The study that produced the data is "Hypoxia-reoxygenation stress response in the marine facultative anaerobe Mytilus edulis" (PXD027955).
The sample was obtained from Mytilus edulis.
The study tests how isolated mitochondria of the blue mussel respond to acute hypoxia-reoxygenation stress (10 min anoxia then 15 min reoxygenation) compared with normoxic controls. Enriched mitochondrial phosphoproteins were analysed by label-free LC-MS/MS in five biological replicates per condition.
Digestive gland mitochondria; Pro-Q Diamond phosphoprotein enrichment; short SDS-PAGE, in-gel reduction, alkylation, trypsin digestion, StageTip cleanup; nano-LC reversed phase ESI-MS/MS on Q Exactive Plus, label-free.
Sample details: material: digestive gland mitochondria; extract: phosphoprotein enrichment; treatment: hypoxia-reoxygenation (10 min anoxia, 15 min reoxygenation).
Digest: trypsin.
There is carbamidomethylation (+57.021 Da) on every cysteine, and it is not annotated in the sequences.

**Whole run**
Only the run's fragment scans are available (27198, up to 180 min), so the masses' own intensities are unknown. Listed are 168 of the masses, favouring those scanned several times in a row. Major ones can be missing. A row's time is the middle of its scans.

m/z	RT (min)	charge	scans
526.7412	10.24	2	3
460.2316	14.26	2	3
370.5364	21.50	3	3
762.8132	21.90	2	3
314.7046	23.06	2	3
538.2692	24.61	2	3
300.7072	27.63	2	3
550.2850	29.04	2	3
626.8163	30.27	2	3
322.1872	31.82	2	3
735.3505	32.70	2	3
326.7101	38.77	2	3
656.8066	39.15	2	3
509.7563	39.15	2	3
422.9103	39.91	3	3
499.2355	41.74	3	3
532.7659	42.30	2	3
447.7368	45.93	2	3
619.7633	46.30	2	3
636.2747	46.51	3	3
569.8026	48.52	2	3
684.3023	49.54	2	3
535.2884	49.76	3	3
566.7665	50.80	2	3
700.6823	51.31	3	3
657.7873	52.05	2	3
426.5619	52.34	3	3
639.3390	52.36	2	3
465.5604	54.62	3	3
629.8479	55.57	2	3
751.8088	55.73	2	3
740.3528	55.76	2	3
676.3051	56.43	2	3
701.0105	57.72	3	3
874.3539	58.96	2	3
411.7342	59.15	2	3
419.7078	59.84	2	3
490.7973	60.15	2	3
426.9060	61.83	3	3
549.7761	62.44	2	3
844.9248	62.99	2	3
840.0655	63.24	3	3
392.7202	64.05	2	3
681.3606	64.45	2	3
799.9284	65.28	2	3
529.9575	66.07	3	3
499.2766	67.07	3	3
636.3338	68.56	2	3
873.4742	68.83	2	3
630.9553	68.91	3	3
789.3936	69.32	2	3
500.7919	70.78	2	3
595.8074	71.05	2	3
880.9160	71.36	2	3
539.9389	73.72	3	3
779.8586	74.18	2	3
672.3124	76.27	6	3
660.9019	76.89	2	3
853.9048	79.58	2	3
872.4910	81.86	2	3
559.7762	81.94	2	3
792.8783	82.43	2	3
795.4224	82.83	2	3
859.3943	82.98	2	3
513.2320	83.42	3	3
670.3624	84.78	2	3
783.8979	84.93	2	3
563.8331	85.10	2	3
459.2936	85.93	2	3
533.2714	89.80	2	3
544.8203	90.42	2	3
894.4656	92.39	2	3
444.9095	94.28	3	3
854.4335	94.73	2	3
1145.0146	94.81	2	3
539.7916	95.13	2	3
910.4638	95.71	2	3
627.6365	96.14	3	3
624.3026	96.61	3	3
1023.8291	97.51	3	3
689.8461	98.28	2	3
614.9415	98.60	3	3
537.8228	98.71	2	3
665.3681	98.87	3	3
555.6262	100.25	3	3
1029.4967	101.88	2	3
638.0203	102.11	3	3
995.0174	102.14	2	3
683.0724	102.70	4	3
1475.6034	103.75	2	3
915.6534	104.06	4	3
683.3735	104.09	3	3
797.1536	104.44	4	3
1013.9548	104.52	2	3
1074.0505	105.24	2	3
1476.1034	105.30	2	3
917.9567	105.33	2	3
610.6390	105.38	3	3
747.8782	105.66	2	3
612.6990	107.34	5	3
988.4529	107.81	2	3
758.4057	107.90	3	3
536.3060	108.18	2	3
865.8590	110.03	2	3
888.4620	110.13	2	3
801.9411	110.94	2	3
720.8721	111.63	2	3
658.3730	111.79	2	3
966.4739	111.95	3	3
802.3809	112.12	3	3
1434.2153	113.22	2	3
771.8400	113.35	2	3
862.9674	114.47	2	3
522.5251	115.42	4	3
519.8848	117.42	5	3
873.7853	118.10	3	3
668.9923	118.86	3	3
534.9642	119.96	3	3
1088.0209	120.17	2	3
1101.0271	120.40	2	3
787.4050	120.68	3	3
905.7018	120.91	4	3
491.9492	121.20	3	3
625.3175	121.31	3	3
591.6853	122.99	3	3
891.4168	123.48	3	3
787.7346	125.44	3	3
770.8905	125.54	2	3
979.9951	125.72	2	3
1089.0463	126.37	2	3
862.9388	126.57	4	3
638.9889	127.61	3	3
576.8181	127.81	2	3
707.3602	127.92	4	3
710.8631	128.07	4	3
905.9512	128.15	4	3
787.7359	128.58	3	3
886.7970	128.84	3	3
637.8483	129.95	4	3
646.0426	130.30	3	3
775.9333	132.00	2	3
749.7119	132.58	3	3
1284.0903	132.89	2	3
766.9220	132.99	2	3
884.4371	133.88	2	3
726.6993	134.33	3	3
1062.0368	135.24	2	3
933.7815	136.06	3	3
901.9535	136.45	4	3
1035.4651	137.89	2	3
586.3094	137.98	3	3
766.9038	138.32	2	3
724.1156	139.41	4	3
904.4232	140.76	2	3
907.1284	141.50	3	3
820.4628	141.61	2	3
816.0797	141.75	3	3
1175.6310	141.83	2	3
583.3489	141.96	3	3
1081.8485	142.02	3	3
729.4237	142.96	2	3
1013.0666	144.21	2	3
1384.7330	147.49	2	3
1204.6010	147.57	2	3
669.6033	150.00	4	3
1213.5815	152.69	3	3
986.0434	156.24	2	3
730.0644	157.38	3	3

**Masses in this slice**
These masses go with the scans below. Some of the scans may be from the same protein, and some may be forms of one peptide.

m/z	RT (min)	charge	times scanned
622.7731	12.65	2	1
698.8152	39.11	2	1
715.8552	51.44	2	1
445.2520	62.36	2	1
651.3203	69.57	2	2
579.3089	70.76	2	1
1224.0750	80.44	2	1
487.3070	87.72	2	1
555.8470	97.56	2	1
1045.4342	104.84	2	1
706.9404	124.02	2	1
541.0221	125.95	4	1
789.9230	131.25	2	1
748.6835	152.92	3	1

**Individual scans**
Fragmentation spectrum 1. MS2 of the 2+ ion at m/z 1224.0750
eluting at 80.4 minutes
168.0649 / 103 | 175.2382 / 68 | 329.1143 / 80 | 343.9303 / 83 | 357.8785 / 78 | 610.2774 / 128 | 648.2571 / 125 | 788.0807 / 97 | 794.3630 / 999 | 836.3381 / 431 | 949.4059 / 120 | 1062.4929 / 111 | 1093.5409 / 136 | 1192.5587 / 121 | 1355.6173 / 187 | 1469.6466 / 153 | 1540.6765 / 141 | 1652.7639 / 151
Call: FQGHDNHILEYNALPSSNFDK selected as M+1 (tentative, 60%)
Source protein: ATPeF0S (MEDL_53671, A0A8S3UGF6), if the peptide is right
Explained peaks: 794.3630 -> y7, 836.3381 -> b7, 1652.7639 -> b14, 610.2774 -> y5, 648.2571 -> int(PSSNFD), 949.4059 -> b8, 1062.4929 -> b9

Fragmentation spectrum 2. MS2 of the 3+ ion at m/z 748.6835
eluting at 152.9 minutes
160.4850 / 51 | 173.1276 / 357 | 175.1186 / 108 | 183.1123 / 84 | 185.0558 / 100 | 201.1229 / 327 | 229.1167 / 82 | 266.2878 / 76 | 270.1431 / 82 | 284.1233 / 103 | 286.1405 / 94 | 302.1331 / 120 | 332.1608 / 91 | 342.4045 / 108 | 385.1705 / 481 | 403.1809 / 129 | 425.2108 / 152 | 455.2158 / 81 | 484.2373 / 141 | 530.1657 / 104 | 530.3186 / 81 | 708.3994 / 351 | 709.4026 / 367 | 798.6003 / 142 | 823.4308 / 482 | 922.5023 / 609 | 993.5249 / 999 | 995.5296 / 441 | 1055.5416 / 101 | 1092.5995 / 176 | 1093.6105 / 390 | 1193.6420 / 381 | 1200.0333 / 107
Call: no reliable match
Part of the spectrum fits: DSVTVAVDAVIYSR (2+), giving 175.1186 -> y1, 302.1331 -> b3, 403.1809 -> b4, 425.2108 -> y3, 708.3994 -> y6, 823.4308 -> y7, 922.5023 -> y8, 1092.5995 -> y10

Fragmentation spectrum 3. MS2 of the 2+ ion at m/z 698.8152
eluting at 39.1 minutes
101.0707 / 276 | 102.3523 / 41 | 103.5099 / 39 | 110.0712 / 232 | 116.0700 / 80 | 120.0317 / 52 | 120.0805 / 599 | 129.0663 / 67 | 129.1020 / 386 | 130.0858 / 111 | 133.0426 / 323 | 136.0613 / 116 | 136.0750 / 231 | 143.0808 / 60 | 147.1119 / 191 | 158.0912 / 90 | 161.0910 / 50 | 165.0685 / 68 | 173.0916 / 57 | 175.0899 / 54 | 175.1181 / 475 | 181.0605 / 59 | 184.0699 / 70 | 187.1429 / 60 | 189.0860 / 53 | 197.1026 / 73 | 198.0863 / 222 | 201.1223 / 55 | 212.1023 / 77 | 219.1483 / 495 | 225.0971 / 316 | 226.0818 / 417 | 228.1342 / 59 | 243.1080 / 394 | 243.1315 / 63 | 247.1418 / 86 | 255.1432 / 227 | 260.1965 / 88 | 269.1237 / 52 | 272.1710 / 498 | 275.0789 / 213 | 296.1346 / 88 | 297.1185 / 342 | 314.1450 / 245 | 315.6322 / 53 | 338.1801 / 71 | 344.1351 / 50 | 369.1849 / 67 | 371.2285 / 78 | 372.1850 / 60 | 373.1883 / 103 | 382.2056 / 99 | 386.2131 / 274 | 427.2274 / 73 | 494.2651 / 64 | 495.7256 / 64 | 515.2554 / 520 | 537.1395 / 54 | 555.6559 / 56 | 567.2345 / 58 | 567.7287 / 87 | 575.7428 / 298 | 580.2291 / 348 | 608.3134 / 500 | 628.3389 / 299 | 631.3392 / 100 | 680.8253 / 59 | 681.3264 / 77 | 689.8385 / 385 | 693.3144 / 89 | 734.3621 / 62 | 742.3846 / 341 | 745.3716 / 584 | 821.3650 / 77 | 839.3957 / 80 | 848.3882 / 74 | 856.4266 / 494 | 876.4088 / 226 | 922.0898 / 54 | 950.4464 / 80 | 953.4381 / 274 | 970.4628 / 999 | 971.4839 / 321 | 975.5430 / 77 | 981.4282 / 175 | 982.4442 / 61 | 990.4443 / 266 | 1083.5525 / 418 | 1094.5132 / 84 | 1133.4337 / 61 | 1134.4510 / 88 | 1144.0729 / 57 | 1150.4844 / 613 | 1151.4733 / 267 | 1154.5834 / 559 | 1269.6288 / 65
Call: FVCNMHNGVYR (confident, 99%)
Source protein: NRCAM (MEDL_64353, A0A8S3VCR4)
Explained peaks: 1150.4844 -> y9, 120.0805 -> immonium F, 745.3716 -> y6, 608.3134 -> y5, 219.1483 -> a2, 175.1181 -> y1, 133.0426 -> immonium C(cam), 575.7428 -> y9++, 990.4443 -> y8, 110.0712 -> immonium H, 136.0750 -> immonium Y, 876.4088 -> y7, 373.1883 -> y6++, 158.0912 -> y1-NH3, 247.1418 -> b2, 338.1801 -> y2, 494.2651 -> y4, 495.7256 -> y8++, 1133.4337 -> y9-NH3, 567.2345 -> y9-NH3++
Further peaks fit a co-eluting peptide: QNALNNNIENPR (2+), giving 243.1080 -> b2, 272.1710 -> y2, 314.1450 -> b3, 386.2131 -> y3, 427.2274 -> b4, 515.2554 -> y4, 628.3389 -> y5, 742.3846 -> y6, 856.4266 -> y7, 970.4628 -> y8, 1083.5525 -> y9, 1154.5834 -> y10

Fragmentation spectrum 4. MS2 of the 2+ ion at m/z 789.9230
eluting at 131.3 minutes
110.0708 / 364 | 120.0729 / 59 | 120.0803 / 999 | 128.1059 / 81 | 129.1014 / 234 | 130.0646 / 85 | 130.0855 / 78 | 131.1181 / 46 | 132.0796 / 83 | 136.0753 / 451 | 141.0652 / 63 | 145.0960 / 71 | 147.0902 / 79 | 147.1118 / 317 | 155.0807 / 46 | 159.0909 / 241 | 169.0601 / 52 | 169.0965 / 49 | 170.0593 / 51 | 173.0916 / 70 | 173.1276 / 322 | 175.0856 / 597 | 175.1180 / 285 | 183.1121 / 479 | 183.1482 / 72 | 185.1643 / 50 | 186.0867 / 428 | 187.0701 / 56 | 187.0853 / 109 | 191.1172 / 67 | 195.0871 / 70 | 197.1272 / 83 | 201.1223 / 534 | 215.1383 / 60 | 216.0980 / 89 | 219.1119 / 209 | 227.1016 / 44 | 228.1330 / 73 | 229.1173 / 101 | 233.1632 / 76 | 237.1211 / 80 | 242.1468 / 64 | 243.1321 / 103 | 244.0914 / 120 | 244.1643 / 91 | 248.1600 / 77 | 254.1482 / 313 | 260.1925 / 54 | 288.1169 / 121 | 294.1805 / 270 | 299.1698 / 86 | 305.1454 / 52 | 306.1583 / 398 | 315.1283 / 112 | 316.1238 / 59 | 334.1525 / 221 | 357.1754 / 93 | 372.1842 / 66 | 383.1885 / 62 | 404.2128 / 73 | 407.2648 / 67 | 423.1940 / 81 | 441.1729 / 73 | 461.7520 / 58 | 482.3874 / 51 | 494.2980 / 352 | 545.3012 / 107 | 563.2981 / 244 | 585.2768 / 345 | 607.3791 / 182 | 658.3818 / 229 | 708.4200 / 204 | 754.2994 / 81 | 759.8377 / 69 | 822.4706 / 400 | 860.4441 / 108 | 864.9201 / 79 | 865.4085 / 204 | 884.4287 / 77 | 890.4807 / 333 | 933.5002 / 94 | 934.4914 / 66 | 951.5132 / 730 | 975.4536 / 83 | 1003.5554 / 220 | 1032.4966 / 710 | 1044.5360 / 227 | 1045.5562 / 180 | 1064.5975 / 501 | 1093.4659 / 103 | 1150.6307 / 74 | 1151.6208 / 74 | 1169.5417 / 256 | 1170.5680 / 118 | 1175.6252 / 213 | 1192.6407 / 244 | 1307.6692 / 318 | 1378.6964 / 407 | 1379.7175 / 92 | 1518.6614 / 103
Call: VTADQLENTLSLFK (confident, 99%)
Source protein: Sec1 family domain-containing protein 2 (MEDL_49949, A0A8S3U5Y7)
Explained peaks: 120.0803 -> immonium F, 951.5132 -> y8, 201.1223 -> b2, 1064.5975 -> y9, 183.1121 -> b2-H2O, 1378.6964 -> y12, 822.4706 -> y7, 494.2980 -> y4, 173.1276 -> a2, 1307.6692 -> y11, 147.1118 -> y1, 254.1482 -> b3-H2O, 294.1805 -> y2, 1192.6407 -> y10, 129.1014 -> y1-H2O, 1175.6252 -> y10-NH3, 708.4200 -> y6, 607.3791 -> y5, 288.1169 -> int(TAD), 315.1283 -> int(ADQ), 933.5002 -> y8-H2O, 357.1754 -> int(DQL), 244.1643 -> a3, 130.0855 -> y1-NH3, 407.2648 -> y3, 934.4914 -> y8-NH3

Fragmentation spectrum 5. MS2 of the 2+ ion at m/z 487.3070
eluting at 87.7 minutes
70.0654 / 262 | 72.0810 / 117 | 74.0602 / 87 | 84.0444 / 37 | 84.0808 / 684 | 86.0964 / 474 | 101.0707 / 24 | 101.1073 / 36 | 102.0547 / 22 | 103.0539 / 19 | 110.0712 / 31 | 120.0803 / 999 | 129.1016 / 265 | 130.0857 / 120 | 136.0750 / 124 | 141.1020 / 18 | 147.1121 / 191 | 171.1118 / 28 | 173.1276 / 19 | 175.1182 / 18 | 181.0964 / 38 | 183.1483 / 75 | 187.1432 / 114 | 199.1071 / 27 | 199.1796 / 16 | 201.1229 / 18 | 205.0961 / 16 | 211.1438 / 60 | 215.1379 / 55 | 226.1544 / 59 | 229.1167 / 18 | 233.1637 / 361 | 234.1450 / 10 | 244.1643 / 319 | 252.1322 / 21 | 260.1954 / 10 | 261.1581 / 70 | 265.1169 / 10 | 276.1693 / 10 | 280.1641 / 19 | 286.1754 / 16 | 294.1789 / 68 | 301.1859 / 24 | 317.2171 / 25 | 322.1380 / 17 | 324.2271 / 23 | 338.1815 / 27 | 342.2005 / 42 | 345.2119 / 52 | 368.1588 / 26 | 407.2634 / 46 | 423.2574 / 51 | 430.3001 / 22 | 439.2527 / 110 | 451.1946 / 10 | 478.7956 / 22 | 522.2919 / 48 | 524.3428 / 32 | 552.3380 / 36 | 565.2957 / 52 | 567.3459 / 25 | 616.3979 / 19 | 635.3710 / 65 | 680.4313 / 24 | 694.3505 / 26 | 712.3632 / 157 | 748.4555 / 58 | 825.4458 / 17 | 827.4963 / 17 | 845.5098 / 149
Call: KPLIDLFK (confident, 99%)
Source protein: ATPeF0S (MEDL_53671, A0A8S3UGF6)
Explained peaks: 120.0803 -> immonium F, 84.0808 -> immonium K-NH3, 86.0964 -> immonium L/I, 233.1637 -> int(LF-CO), 129.1016 -> y1-H2O, 70.0654 -> immonium P, 147.1121 -> y1, 845.5098 -> y7, 130.0857 -> y1-NH3, 439.2527 -> int(PLID), 183.1483 -> int(PL-CO), 261.1581 -> int(LF), 294.1789 -> y2, 635.3710 -> y5, 211.1438 -> int(PL), 226.1544 -> b2, 748.4555 -> y6, 423.2574 -> y7++, 522.2919 -> y4, 407.2634 -> y3, 342.2005 -> int(LID), 552.3380 -> int(PLIDL), 101.1073 -> a1, 567.3459 -> b5, 680.4313 -> b6, 324.2271 -> int(PLI), 478.7956 -> precursor-NH3++, 229.1167 -> int(ID), 201.1229 -> int(ID-CO), 827.4963 -> b7, 276.1693 -> y2-H2O

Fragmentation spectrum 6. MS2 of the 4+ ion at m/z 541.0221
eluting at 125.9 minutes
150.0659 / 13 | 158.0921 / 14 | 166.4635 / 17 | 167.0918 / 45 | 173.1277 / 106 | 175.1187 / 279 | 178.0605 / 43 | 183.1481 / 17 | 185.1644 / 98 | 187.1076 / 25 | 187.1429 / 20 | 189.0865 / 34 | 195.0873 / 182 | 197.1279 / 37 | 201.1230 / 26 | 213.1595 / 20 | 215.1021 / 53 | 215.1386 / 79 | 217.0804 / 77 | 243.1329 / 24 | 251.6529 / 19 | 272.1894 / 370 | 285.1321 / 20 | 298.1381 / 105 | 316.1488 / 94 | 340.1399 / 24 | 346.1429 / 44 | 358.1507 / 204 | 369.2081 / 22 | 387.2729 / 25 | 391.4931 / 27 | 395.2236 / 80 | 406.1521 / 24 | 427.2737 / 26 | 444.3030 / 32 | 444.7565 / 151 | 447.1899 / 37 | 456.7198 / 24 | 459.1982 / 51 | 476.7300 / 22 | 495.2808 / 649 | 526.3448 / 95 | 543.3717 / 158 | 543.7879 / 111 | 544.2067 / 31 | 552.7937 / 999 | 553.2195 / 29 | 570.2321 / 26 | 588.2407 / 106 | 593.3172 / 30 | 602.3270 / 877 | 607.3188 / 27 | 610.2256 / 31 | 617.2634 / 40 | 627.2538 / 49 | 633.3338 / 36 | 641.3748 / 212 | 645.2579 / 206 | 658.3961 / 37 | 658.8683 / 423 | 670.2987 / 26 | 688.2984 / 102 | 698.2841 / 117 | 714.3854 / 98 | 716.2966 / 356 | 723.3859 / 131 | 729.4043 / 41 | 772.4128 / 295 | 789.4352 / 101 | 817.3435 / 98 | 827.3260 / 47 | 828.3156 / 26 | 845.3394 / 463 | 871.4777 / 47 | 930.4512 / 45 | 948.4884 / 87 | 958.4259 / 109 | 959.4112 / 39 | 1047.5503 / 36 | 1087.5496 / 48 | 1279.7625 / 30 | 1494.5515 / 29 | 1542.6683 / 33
Call: GHYTEGAELVDTVMDVIRR (confident, 99%)
Source protein: Tubulin beta chain (MEDL_33542, A0A8S3SMY1)
Explained peaks: 552.7937 -> y9++, 602.3270 -> y10++, 495.2808 -> y8++, 845.3394 -> b8, 658.8683 -> y11++, 272.1894 -> y4++, 716.2966 -> b7, 772.4128 -> y6-NH3, 175.1187 -> y1, 641.3748 -> y5-NH3, 645.2579 -> b6, 358.1507 -> b3, 195.0873 -> b2, 543.3717 -> y4, 444.7565 -> y7++, 723.3859 -> y12++, 698.2841 -> b7-H2O, 543.7879 -> y9-H2O++, 958.4259 -> b9, 173.1277 -> int(TV-CO), 588.2407 -> b5, 298.1381 -> int(VDT-H2O), 688.2984 -> a7, 789.4352 -> y6, 714.3854 -> y12-H2O++, 185.1644 -> int(LV-CO), 817.3435 -> a8, 526.3448 -> y4-NH3, 316.1488 -> int(VDT), 395.2236 -> y6++, 215.1386 -> int(EL-CO), 217.0804 -> int(DT), 215.1021 -> int(VD), 459.1982 -> b4, 627.2538 -> b6-H2O, 1087.5496 -> y9-NH3, 871.4777 -> y7-NH3, 827.3260 -> b8-H2O, 167.0918 -> a2, 346.1429 -> int(VMD), 617.2634 -> a6, 447.1899 -> int(DTVM), 658.3961 -> y5, 189.0865 -> int(DT-CO), 444.3030 -> y3, 593.3172 -> y10-H2O++, 201.1230 -> int(TV), 570.2321 -> b5-H2O, 427.2737 -> y3-NH3, 187.1076 -> int(VD-CO), 340.1399 -> b3-H2O, 243.1329 -> int(EL), 213.1595 -> int(LV), 158.0921 -> y1-NH3

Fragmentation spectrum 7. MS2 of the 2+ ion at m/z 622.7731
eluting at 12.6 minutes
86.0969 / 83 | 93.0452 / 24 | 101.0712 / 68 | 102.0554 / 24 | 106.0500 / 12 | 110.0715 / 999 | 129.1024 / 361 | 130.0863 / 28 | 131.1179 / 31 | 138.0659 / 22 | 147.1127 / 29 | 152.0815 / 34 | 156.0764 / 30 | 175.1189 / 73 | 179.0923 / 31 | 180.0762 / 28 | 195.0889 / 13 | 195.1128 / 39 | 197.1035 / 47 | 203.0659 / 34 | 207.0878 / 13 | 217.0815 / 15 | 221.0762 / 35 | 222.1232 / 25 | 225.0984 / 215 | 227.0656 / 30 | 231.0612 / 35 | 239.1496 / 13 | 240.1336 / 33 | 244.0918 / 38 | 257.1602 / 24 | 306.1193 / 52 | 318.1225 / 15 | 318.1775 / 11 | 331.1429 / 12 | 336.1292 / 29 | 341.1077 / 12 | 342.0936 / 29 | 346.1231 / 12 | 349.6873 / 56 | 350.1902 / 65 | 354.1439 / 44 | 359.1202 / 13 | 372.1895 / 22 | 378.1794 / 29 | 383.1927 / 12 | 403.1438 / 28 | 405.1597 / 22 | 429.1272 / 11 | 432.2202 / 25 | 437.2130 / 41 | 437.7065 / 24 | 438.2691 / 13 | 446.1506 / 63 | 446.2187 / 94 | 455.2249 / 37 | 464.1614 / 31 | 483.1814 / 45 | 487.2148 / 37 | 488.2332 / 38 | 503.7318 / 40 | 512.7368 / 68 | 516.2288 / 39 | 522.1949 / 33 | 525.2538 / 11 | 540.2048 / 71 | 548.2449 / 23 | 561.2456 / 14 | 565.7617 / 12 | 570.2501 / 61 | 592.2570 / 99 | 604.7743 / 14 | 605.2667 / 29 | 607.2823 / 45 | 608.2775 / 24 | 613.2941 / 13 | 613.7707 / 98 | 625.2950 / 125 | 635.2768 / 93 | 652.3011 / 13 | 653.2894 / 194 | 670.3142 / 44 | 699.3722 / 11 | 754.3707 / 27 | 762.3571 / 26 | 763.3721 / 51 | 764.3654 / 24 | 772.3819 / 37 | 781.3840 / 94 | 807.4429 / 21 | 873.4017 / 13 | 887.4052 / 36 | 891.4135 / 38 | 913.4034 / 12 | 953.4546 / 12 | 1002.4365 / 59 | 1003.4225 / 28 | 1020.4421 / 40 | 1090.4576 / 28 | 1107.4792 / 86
Call: HSEEGLKQDDS (confident, 99%)
Source protein: DUF7789 domain-containing protein (MEDL_40028, A0A8S3T0V4)
Explained peaks: 110.0715 -> immonium H, 225.0984 -> b2, 653.2894 -> b6, 625.2950 -> a6, 592.2570 -> y5, 613.7707 -> precursor-H2O++, 446.2187 -> b8-H2O++, 781.3840 -> b7, 635.2768 -> b6-H2O, 1107.4792 -> y10, 86.0969 -> immonium L/I, 540.2048 -> b5, 512.7368 -> b9++, 101.0712 -> immonium Q, 446.1506 -> y4-H2O, 570.2501 -> b10++, 1002.4365 -> y9-H2O, 763.3721 -> b7-H2O, 197.1035 -> a2, 483.1814 -> b4, 354.1439 -> b3, 503.7318 -> b9-H2O++, 1020.4421 -> y9, 891.4135 -> y8, 244.0918 -> int(QD), 455.2249 -> b8++, 487.2148 -> int(KQDD), 221.0762 -> y2, 231.0612 -> int(DD), 203.0659 -> y2-H2O, 522.1949 -> b5-H2O, 464.1614 -> y4, 336.1292 -> b3-H2O, 1003.4225 -> y9-NH3, 1090.4576 -> y10-NH3, 403.1438 -> int(SEEG), 762.3571 -> y7, 257.1602 -> int(KQ), 102.0554 -> immonium E, 764.3654 -> b7-NH3, 372.1895 -> int(KQD), 217.0815 -> int(SE), 561.2456 -> b10-H2O++, 873.4017 -> y8-H2O, 207.0878 -> b2-H2O, 359.1202 -> int(QDD), 346.1231 -> int(SEE), 106.0500 -> y1

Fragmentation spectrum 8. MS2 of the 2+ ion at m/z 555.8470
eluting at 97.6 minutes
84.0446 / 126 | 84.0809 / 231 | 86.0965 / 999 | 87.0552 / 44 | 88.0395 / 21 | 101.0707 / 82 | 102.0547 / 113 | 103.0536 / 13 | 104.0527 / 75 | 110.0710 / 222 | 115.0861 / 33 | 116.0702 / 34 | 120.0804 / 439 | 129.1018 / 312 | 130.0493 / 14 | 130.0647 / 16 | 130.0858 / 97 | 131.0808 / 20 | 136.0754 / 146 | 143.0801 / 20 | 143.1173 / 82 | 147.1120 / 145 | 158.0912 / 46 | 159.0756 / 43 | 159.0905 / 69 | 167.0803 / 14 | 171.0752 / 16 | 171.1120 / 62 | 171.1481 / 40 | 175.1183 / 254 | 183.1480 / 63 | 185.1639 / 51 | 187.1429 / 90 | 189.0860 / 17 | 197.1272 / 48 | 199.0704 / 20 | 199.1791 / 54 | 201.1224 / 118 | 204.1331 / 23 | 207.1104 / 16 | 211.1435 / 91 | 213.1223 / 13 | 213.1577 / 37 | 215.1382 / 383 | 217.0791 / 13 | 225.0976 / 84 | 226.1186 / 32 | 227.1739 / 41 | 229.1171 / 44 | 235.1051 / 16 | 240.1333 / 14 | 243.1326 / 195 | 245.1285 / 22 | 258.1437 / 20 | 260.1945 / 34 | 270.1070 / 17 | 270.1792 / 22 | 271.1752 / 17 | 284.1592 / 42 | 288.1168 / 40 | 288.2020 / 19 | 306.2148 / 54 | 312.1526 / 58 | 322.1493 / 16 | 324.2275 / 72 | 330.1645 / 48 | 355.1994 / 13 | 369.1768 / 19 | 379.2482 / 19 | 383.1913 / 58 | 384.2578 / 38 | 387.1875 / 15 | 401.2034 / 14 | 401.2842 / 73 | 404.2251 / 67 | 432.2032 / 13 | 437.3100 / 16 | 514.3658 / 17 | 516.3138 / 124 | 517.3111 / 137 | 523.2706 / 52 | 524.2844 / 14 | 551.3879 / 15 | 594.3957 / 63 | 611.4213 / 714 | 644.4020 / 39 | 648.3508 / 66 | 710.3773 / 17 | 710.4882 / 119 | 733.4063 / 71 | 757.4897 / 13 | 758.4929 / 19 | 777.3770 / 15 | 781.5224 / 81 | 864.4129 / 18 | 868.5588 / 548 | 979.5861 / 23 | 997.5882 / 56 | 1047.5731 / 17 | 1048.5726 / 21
Call: LESAVPLLLR (confident, 99%)
Source protein: Ribose-phosphate pyrophosphokinase 3, chloroplastic,Ribose-phosphate pyrophosphokinase 4,Ribose-phosphate pyrophosphokinase 3, mitochondrial (MEDL_38004, A0A8S3STC7)
Explained peaks: 86.0965 -> immonium L/I, 611.4213 -> y5, 868.5588 -> y8, 215.1382 -> a2, 175.1183 -> y1, 243.1326 -> b2, 84.0446 -> immonium E-H2O, 710.4882 -> y6, 102.0547 -> immonium E, 211.1435 -> int(PL), 143.1173 -> int(AV-CO), 781.5224 -> y7, 401.2842 -> y3, 324.2275 -> int(PLL), 594.3957 -> y5-NH3, 183.1480 -> int(PL-CO), 171.1120 -> int(AV), 383.1913 -> b4-H2O, 312.1526 -> b3-H2O, 199.1791 -> int(LL-CO), 306.2148 -> y5++, 197.1272 -> int(VP), 330.1645 -> b3, 158.0912 -> y1-NH3, 159.0756 -> int(SA), 227.1739 -> int(LL), 288.1168 -> int(ESA), 384.2578 -> y3-NH3, 979.5861 -> y9-H2O, 258.1437 -> int(SAV), 199.0704 -> int(ES-H2O), 131.0808 -> int(SA-CO), 288.2020 -> y2, 270.1070 -> int(ESA-H2O), 271.1752 -> y2-NH3, 514.3658 -> y4, 189.0860 -> int(ES-CO), 437.3100 -> int(PLLL), 387.1875 -> int(ESAV), 240.1333 -> int(SAV-H2O), 401.2034 -> b4, 217.0791 -> int(ES)

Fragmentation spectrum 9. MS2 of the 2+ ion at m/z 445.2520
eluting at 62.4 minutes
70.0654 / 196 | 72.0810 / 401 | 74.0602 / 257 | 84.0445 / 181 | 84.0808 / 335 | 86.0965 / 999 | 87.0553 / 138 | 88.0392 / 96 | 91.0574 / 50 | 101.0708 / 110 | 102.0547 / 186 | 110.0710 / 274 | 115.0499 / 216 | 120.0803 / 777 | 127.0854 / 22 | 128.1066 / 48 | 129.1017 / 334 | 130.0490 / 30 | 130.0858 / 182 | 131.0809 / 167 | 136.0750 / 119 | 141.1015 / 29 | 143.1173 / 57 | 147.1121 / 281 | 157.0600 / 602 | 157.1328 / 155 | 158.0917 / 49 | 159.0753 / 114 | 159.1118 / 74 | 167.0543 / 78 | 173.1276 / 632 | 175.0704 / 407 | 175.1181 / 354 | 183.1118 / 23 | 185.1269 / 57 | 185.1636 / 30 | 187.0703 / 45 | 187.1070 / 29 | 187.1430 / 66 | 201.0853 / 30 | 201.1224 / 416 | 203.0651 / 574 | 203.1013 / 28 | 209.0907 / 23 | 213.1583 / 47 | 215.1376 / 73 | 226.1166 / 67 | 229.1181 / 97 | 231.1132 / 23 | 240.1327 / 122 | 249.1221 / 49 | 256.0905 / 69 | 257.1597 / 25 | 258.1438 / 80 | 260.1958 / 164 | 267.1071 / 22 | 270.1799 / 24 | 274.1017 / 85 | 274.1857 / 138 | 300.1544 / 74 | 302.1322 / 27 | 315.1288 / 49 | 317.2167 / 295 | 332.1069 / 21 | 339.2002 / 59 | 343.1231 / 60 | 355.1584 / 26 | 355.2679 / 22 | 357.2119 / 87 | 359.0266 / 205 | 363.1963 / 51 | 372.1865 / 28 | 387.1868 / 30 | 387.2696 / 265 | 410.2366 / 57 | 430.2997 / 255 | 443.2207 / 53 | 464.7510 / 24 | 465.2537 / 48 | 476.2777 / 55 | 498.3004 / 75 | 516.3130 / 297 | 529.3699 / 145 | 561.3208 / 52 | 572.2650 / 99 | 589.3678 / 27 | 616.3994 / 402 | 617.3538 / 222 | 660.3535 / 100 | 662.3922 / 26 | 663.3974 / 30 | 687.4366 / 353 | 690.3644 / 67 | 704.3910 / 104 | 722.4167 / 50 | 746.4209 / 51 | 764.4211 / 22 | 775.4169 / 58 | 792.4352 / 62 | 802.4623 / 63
Call: SDASVLGLK (confident, 99%)
Source protein: NRCAM (MEDL_64353, A0A8S3VCR4)
Explained peaks: 86.0965 -> immonium L/I, 203.0651 -> b2, 175.0704 -> a2, 616.3994 -> y6, 72.0810 -> immonium V, 687.4366 -> y7, 84.0808 -> immonium K-NH3, 129.1017 -> y1-H2O, 317.2167 -> y3, 147.1121 -> y1, 430.2997 -> y4, 130.0858 -> y1-NH3, 260.1958 -> y2, 529.3699 -> y5, 240.1327 -> int(ASV-H2O), 88.0392 -> immonium D, 357.2119 -> int(SVLG), 274.1017 -> b3, 258.1438 -> int(ASV), 256.0905 -> b3-H2O, 802.4623 -> y8, 343.1231 -> b4-H2O, 270.1799 -> int(VLG)

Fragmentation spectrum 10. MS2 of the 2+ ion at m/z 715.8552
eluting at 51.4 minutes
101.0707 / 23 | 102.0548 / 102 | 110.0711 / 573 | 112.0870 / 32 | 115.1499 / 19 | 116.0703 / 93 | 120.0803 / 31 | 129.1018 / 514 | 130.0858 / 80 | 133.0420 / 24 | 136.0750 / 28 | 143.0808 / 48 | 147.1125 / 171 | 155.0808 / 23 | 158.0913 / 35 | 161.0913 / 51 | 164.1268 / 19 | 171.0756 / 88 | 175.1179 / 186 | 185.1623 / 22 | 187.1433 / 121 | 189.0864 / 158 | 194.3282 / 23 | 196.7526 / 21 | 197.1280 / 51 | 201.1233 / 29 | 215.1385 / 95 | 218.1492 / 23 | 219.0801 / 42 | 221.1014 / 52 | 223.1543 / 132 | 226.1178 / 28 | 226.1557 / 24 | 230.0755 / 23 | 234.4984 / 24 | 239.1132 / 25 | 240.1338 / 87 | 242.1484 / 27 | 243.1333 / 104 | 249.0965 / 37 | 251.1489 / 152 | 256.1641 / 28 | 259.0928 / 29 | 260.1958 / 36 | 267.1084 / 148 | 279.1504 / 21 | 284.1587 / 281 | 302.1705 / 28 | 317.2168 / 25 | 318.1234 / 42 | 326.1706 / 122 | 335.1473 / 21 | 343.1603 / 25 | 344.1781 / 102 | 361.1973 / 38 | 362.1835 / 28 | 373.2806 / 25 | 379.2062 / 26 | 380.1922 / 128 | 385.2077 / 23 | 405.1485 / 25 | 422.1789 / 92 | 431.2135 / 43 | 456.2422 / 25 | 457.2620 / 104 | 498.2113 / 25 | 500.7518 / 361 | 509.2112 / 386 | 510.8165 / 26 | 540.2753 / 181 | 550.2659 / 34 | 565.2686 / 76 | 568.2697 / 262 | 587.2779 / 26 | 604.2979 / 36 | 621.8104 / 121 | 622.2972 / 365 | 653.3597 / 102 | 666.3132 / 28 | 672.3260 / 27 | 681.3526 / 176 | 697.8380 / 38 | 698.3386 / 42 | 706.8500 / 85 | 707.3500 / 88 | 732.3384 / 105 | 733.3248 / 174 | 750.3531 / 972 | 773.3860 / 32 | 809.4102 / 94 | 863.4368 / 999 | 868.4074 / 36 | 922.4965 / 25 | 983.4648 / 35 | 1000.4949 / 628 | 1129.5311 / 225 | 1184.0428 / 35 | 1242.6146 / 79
Call: STLEHLQISSCR (confident, 99%)
Source protein: ATPeF0S (MEDL_53671, A0A8S3UGF6)
Explained peaks: 863.4368 -> y7, 750.3531 -> y6, 1000.4949 -> y8, 110.0711 -> immonium H, 509.2112 -> y4, 622.2972 -> y5, 500.7518 -> y8++, 284.1587 -> b3-H2O, 568.2697 -> b5, 1129.5311 -> y9, 175.1179 -> y1, 540.2753 -> b10-NH3++, 681.3526 -> b6, 733.3248 -> y6-NH3, 189.0864 -> b2, 251.1489 -> int(HL), 267.1084 -> int(EH), 223.1543 -> int(HL-CO), 380.1922 -> int(LEH), 326.1706 -> int(TLE-H2O), 621.8104 -> y10++, 187.1433 -> int(TL-CO), 732.3384 -> y6-H2O, 243.1333 -> int(LE), 102.0548 -> immonium E, 653.3597 -> a6, 344.1781 -> int(TLE), 215.1385 -> int(TL), 809.4102 -> b7, 422.1789 -> y3, 707.3500 -> precursor-H2O++ 13C, 171.0756 -> b2-H2O, 706.8500 -> precursor-H2O++, 1242.6146 -> y10, 565.2686 -> y9++, 161.0913 -> a2, 197.1280 -> int(TL-H2O), 431.2135 -> b4, 318.1234 -> y2-NH3, 249.0965 -> int(EH-H2O), 158.0913 -> y1-NH3, 983.4648 -> y8-NH3, 550.2659 -> b5-H2O, 112.0870 -> immonium R-NH3, 201.1233 -> int(IS), 362.1835 -> int(LEH-H2O), 302.1705 -> b3, 242.1484 -> int(LQ), 379.2062 -> int(HLQ), 922.4965 -> b8, 405.1485 -> y3-NH3, 239.1132 -> int(EH-CO), 133.0420 -> immonium C(cam), 101.0707 -> immonium Q, 335.1473 -> y2

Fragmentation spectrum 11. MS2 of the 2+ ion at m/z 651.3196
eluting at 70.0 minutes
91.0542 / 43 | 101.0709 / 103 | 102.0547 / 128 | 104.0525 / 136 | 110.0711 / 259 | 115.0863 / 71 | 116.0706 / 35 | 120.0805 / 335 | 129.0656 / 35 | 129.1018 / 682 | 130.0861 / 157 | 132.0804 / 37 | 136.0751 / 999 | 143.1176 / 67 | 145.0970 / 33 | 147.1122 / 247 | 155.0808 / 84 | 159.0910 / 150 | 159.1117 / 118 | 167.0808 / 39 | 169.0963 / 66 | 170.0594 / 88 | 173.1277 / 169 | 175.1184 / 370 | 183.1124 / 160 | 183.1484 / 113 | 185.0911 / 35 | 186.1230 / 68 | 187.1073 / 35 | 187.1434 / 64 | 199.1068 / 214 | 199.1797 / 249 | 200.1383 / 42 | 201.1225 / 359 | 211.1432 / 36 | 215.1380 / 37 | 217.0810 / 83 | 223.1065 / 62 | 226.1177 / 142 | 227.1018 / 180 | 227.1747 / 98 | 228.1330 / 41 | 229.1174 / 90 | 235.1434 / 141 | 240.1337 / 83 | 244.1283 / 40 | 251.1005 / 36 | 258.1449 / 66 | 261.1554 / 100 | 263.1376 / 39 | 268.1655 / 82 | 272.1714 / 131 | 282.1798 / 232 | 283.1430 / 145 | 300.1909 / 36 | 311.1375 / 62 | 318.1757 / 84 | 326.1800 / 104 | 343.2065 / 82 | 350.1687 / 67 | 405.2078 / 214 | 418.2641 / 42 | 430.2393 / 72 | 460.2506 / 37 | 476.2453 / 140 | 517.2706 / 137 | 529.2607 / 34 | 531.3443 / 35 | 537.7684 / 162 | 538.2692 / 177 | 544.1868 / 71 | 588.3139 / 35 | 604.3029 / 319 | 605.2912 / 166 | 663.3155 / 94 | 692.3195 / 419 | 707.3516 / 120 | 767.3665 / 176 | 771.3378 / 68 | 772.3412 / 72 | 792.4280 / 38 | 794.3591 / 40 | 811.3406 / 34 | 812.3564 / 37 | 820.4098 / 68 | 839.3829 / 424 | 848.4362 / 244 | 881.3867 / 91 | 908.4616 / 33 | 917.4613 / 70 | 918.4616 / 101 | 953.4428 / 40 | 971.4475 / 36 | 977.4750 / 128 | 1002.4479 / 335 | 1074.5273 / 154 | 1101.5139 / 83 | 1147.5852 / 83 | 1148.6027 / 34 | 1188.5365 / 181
Call: ISVYFSEASGNK (confident, 99%)
Source protein: Tubulin beta chain (MEDL_33542, A0A8S3SMY1)
Explained peaks: 136.0751 -> immonium Y, 129.1018 -> y1-H2O, 839.3829 -> y8, 692.3195 -> y7, 201.1225 -> b2, 120.0805 -> immonium F, 1002.4479 -> y9, 147.1122 -> y1, 282.1798 -> b3-H2O, 405.2078 -> y4, 1188.5365 -> y11, 173.1277 -> a2, 605.2912 -> y6, 183.1124 -> b2-H2O, 130.0861 -> y1-NH3, 476.2453 -> y5, 102.0547 -> immonium E, 261.1554 -> y2, 318.1757 -> y3, 1101.5139 -> y10, 350.1687 -> int(SVY), 244.1283 -> y2-NH3, 300.1909 -> b3

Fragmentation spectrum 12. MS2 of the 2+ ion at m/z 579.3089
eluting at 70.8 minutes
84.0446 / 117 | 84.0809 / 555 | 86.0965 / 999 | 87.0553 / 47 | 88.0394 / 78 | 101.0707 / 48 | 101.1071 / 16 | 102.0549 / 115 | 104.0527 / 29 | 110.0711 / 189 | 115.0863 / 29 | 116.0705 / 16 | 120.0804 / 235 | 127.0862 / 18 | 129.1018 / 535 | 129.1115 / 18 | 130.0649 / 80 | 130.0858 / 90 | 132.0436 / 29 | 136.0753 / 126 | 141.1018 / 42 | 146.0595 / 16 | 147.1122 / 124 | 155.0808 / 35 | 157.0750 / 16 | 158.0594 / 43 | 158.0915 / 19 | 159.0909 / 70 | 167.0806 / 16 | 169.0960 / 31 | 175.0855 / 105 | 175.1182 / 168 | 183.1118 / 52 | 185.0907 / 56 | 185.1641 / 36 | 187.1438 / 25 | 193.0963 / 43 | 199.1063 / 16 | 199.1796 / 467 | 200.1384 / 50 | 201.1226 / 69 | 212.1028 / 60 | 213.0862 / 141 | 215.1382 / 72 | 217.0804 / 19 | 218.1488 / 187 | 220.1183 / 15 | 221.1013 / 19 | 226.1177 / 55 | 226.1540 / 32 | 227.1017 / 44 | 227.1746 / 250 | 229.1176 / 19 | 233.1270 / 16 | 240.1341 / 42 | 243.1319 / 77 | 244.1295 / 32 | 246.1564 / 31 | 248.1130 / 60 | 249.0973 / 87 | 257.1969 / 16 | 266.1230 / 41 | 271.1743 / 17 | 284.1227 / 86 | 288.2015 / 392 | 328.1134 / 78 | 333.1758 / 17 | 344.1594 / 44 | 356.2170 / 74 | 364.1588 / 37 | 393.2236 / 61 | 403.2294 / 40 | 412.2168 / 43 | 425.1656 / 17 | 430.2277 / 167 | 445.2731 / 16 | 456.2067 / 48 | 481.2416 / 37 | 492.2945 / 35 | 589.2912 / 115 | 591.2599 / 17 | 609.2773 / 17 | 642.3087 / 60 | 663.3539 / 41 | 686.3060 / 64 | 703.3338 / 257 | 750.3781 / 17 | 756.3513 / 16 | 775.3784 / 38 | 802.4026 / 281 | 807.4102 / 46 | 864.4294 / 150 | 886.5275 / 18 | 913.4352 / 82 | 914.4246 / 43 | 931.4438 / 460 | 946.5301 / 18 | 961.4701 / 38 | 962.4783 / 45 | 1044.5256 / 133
Call: ILEVNGEDLR (confident, 99%)
Source protein: SYNJ2BP (MEDL_25769, A0A8S3RZI4)
Explained peaks: 86.0965 -> immonium L/I, 199.1796 -> a2, 931.4438 -> y8, 288.2015 -> y2, 802.4026 -> y7, 703.3338 -> y6, 227.1746 -> b2, 175.1182 -> y1, 1044.5256 -> y9, 84.0446 -> immonium E-H2O, 589.2912 -> y5, 102.0549 -> immonium E, 913.4352 -> y8-H2O, 88.0394 -> immonium D, 243.1319 -> int(LE), 356.2170 -> b3, 215.1382 -> int(LE-CO), 201.1226 -> int(EV-CO), 686.3060 -> y6-NH3, 87.0553 -> immonium N, 914.4246 -> y8-NH3, 403.2294 -> y3, 158.0915 -> y1-NH3, 229.1176 -> int(EV), 129.1115 -> immonium R, 271.1743 -> y2-NH3

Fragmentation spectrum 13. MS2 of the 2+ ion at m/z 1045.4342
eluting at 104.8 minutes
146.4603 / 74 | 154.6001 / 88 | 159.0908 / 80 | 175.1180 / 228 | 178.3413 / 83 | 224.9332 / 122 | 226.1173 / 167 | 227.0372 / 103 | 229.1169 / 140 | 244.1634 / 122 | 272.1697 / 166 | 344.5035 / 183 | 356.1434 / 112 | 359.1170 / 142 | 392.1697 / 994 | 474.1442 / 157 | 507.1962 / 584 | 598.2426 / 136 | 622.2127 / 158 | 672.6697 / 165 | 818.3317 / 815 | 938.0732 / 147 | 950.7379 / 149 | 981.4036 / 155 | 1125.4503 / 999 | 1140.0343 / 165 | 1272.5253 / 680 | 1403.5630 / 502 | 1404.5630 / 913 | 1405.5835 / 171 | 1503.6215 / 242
Call: IDNDEVMFGSYPVDDGCR selected as M+1 (fairly confident, 95%)
Source protein: TBCB (MEDL_68727, A0A8S3VQ39)
Explained peaks: 1125.4503 -> y10, 392.1697 -> y3, 1404.5630 -> y12 13C, 818.3317 -> y7, 1272.5253 -> y11, 507.1962 -> y4, 1403.5630 -> y12, 175.1180 -> y1, 474.1442 -> int(DNDE), 981.4036 -> y8, 359.1170 -> int(NDE), 229.1169 -> b2

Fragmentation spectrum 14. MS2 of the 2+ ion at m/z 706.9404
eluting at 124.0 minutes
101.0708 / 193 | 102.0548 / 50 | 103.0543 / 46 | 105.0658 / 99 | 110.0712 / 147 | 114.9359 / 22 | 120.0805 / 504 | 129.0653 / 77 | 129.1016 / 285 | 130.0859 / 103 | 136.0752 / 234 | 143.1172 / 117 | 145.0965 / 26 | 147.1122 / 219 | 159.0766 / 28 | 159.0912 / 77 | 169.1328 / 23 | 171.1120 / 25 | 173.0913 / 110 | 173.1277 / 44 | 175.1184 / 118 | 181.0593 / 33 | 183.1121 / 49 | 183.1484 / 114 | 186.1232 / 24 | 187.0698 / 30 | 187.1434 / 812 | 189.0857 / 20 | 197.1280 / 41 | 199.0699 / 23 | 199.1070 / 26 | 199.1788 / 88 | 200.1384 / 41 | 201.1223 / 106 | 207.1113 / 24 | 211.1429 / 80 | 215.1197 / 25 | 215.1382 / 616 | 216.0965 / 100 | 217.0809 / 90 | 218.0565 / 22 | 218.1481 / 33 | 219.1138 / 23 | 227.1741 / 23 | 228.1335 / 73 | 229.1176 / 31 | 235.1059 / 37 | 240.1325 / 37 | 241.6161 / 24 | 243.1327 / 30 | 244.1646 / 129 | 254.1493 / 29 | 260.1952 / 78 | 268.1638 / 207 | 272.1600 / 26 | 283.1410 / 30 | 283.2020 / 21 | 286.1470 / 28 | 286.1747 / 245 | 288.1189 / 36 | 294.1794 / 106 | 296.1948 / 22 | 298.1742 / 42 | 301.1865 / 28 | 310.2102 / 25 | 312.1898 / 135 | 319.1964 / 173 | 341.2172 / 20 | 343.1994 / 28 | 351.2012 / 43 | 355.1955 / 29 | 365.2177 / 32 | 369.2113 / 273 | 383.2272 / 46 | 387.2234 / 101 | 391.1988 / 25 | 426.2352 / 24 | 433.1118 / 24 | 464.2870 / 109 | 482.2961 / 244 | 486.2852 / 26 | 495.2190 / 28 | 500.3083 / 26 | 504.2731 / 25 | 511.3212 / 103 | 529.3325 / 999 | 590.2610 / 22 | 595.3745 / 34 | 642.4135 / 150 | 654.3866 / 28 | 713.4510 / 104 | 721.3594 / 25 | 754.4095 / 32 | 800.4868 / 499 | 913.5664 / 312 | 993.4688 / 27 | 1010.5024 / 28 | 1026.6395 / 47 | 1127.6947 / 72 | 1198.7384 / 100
Call: TLATLISAIPLTAK (confident, 99%)
Source protein: Ribose-phosphate pyrophosphokinase 3, chloroplastic,Ribose-phosphate pyrophosphokinase 4,Ribose-phosphate pyrophosphokinase 3, mitochondrial (MEDL_38004, A0A8S3STC7)
Explained peaks: 529.3325 -> y5, 187.1434 -> a2, 215.1382 -> b2, 800.4868 -> y8, 913.5664 -> y9, 129.1016 -> y1-H2O, 369.2113 -> b4-H2O, 286.1747 -> b3, 482.2961 -> b5-H2O, 147.1122 -> y1, 268.1638 -> b3-H2O, 319.1964 -> y3, 642.4135 -> y6, 312.1898 -> int(PLT), 183.1484 -> int(IP-CO), 173.0913 -> int(AT), 294.1794 -> int(PLT-H2O), 201.1223 -> y2-NH3, 713.4510 -> y7, 130.0859 -> y1-NH3, 511.3212 -> y5-H2O, 387.2234 -> b4, 1198.7384 -> y12, 199.1788 -> int(LI-CO), 211.1429 -> int(IP), 1127.6947 -> y11, 1026.6395 -> y10, 383.2272 -> int(PLTA), 197.1280 -> b2-H2O, 200.1384 -> y2-H2O, 595.3745 -> b6-H2O, 218.1481 -> y2, 254.1493 -> int(ISA-H2O), 301.1865 -> y3-H2O, 159.0766 -> int(SA), 500.3083 -> b5, 272.1600 -> int(ISA), 145.0965 -> int(AT-CO), 227.1741 -> int(LI)

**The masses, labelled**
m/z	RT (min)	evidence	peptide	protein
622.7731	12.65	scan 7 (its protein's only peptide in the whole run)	HSEEGLKQDDS	DUF7789 domain-containing protein (A0A8S3T0V4) (rests on one peptide)
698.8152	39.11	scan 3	FVCNMHNGVYR	NRCAM (A0A8S3VCR4)
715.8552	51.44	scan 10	STLEHLQISSCR	ATPeF0S (A0A8S3UGF6)
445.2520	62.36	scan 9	SDASVLGLK	NRCAM (A0A8S3VCR4)
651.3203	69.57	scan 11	ISVYFSEASGNK	Tubulin beta chain (A0A8S3SMY1)
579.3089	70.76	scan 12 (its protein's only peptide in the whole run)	ILEVNGEDLR	SYNJ2BP (A0A8S3RZI4) (rests on one peptide)
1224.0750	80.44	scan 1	FQGHDNHILEYNALPSSNFDK selected as M+1 (uncertain)	ATPeF0S (A0A8S3UGF6), if the peptide is right
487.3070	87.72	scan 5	KPLIDLFK	ATPeF0S (A0A8S3UGF6)
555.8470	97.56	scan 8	LESAVPLLLR	Ribose-phosphate pyrophosphokinase 3, chloroplastic,Ribose-phosphate pyrophosphokinase 4,Ribose-phosphate pyrophosphokinase 3, mitochondrial (A0A8S3STC7)
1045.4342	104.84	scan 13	IDNDEVMFGSYPVDDGCR selected as M+1	TBCB (A0A8S3VQ39)
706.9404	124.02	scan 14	TLATLISAIPLTAK	Ribose-phosphate pyrophosphokinase 3, chloroplastic,Ribose-phosphate pyrophosphokinase 4,Ribose-phosphate pyrophosphokinase 3, mitochondrial (A0A8S3STC7)
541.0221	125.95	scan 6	GHYTEGAELVDTVMDVIRR	Tubulin beta chain (A0A8S3SMY1)
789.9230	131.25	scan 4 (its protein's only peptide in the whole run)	VTADQLENTLSLFK	Sec1 family domain-containing protein 2 (A0A8S3U5Y7) (rests on one peptide)
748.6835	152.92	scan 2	not assigned	-

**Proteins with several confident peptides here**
- Scans 3 and 9: 2 peptides of NRCAM (MEDL_64353, A0A8S3VCR4). These scans cover residues 284-294 and 321-329 of its 1271 residues.
- Scans 5 and 10: 2 peptides of ATPeF0S (MEDL_53671, A0A8S3UGF6). These scans cover residues 166-177 and 210-217 of its 230 residues. Scan 1 may belong here too.
- Scans 6 and 11: 2 peptides of Tubulin beta chain (MEDL_33542, A0A8S3SMY1). These scans cover residues 47-58 and 104-122 of its 447 residues.
- Scans 8 and 14: 2 peptides of Ribose-phosphate pyrophosphokinase 3, chloroplastic,Ribose-phosphate pyrophosphokinase 4,Ribose-phosphate pyrophosphokinase 3, mitochondrial (MEDL_38004, A0A8S3STC7). These scans cover residues 151-164 and 191-200 of its 354 residues.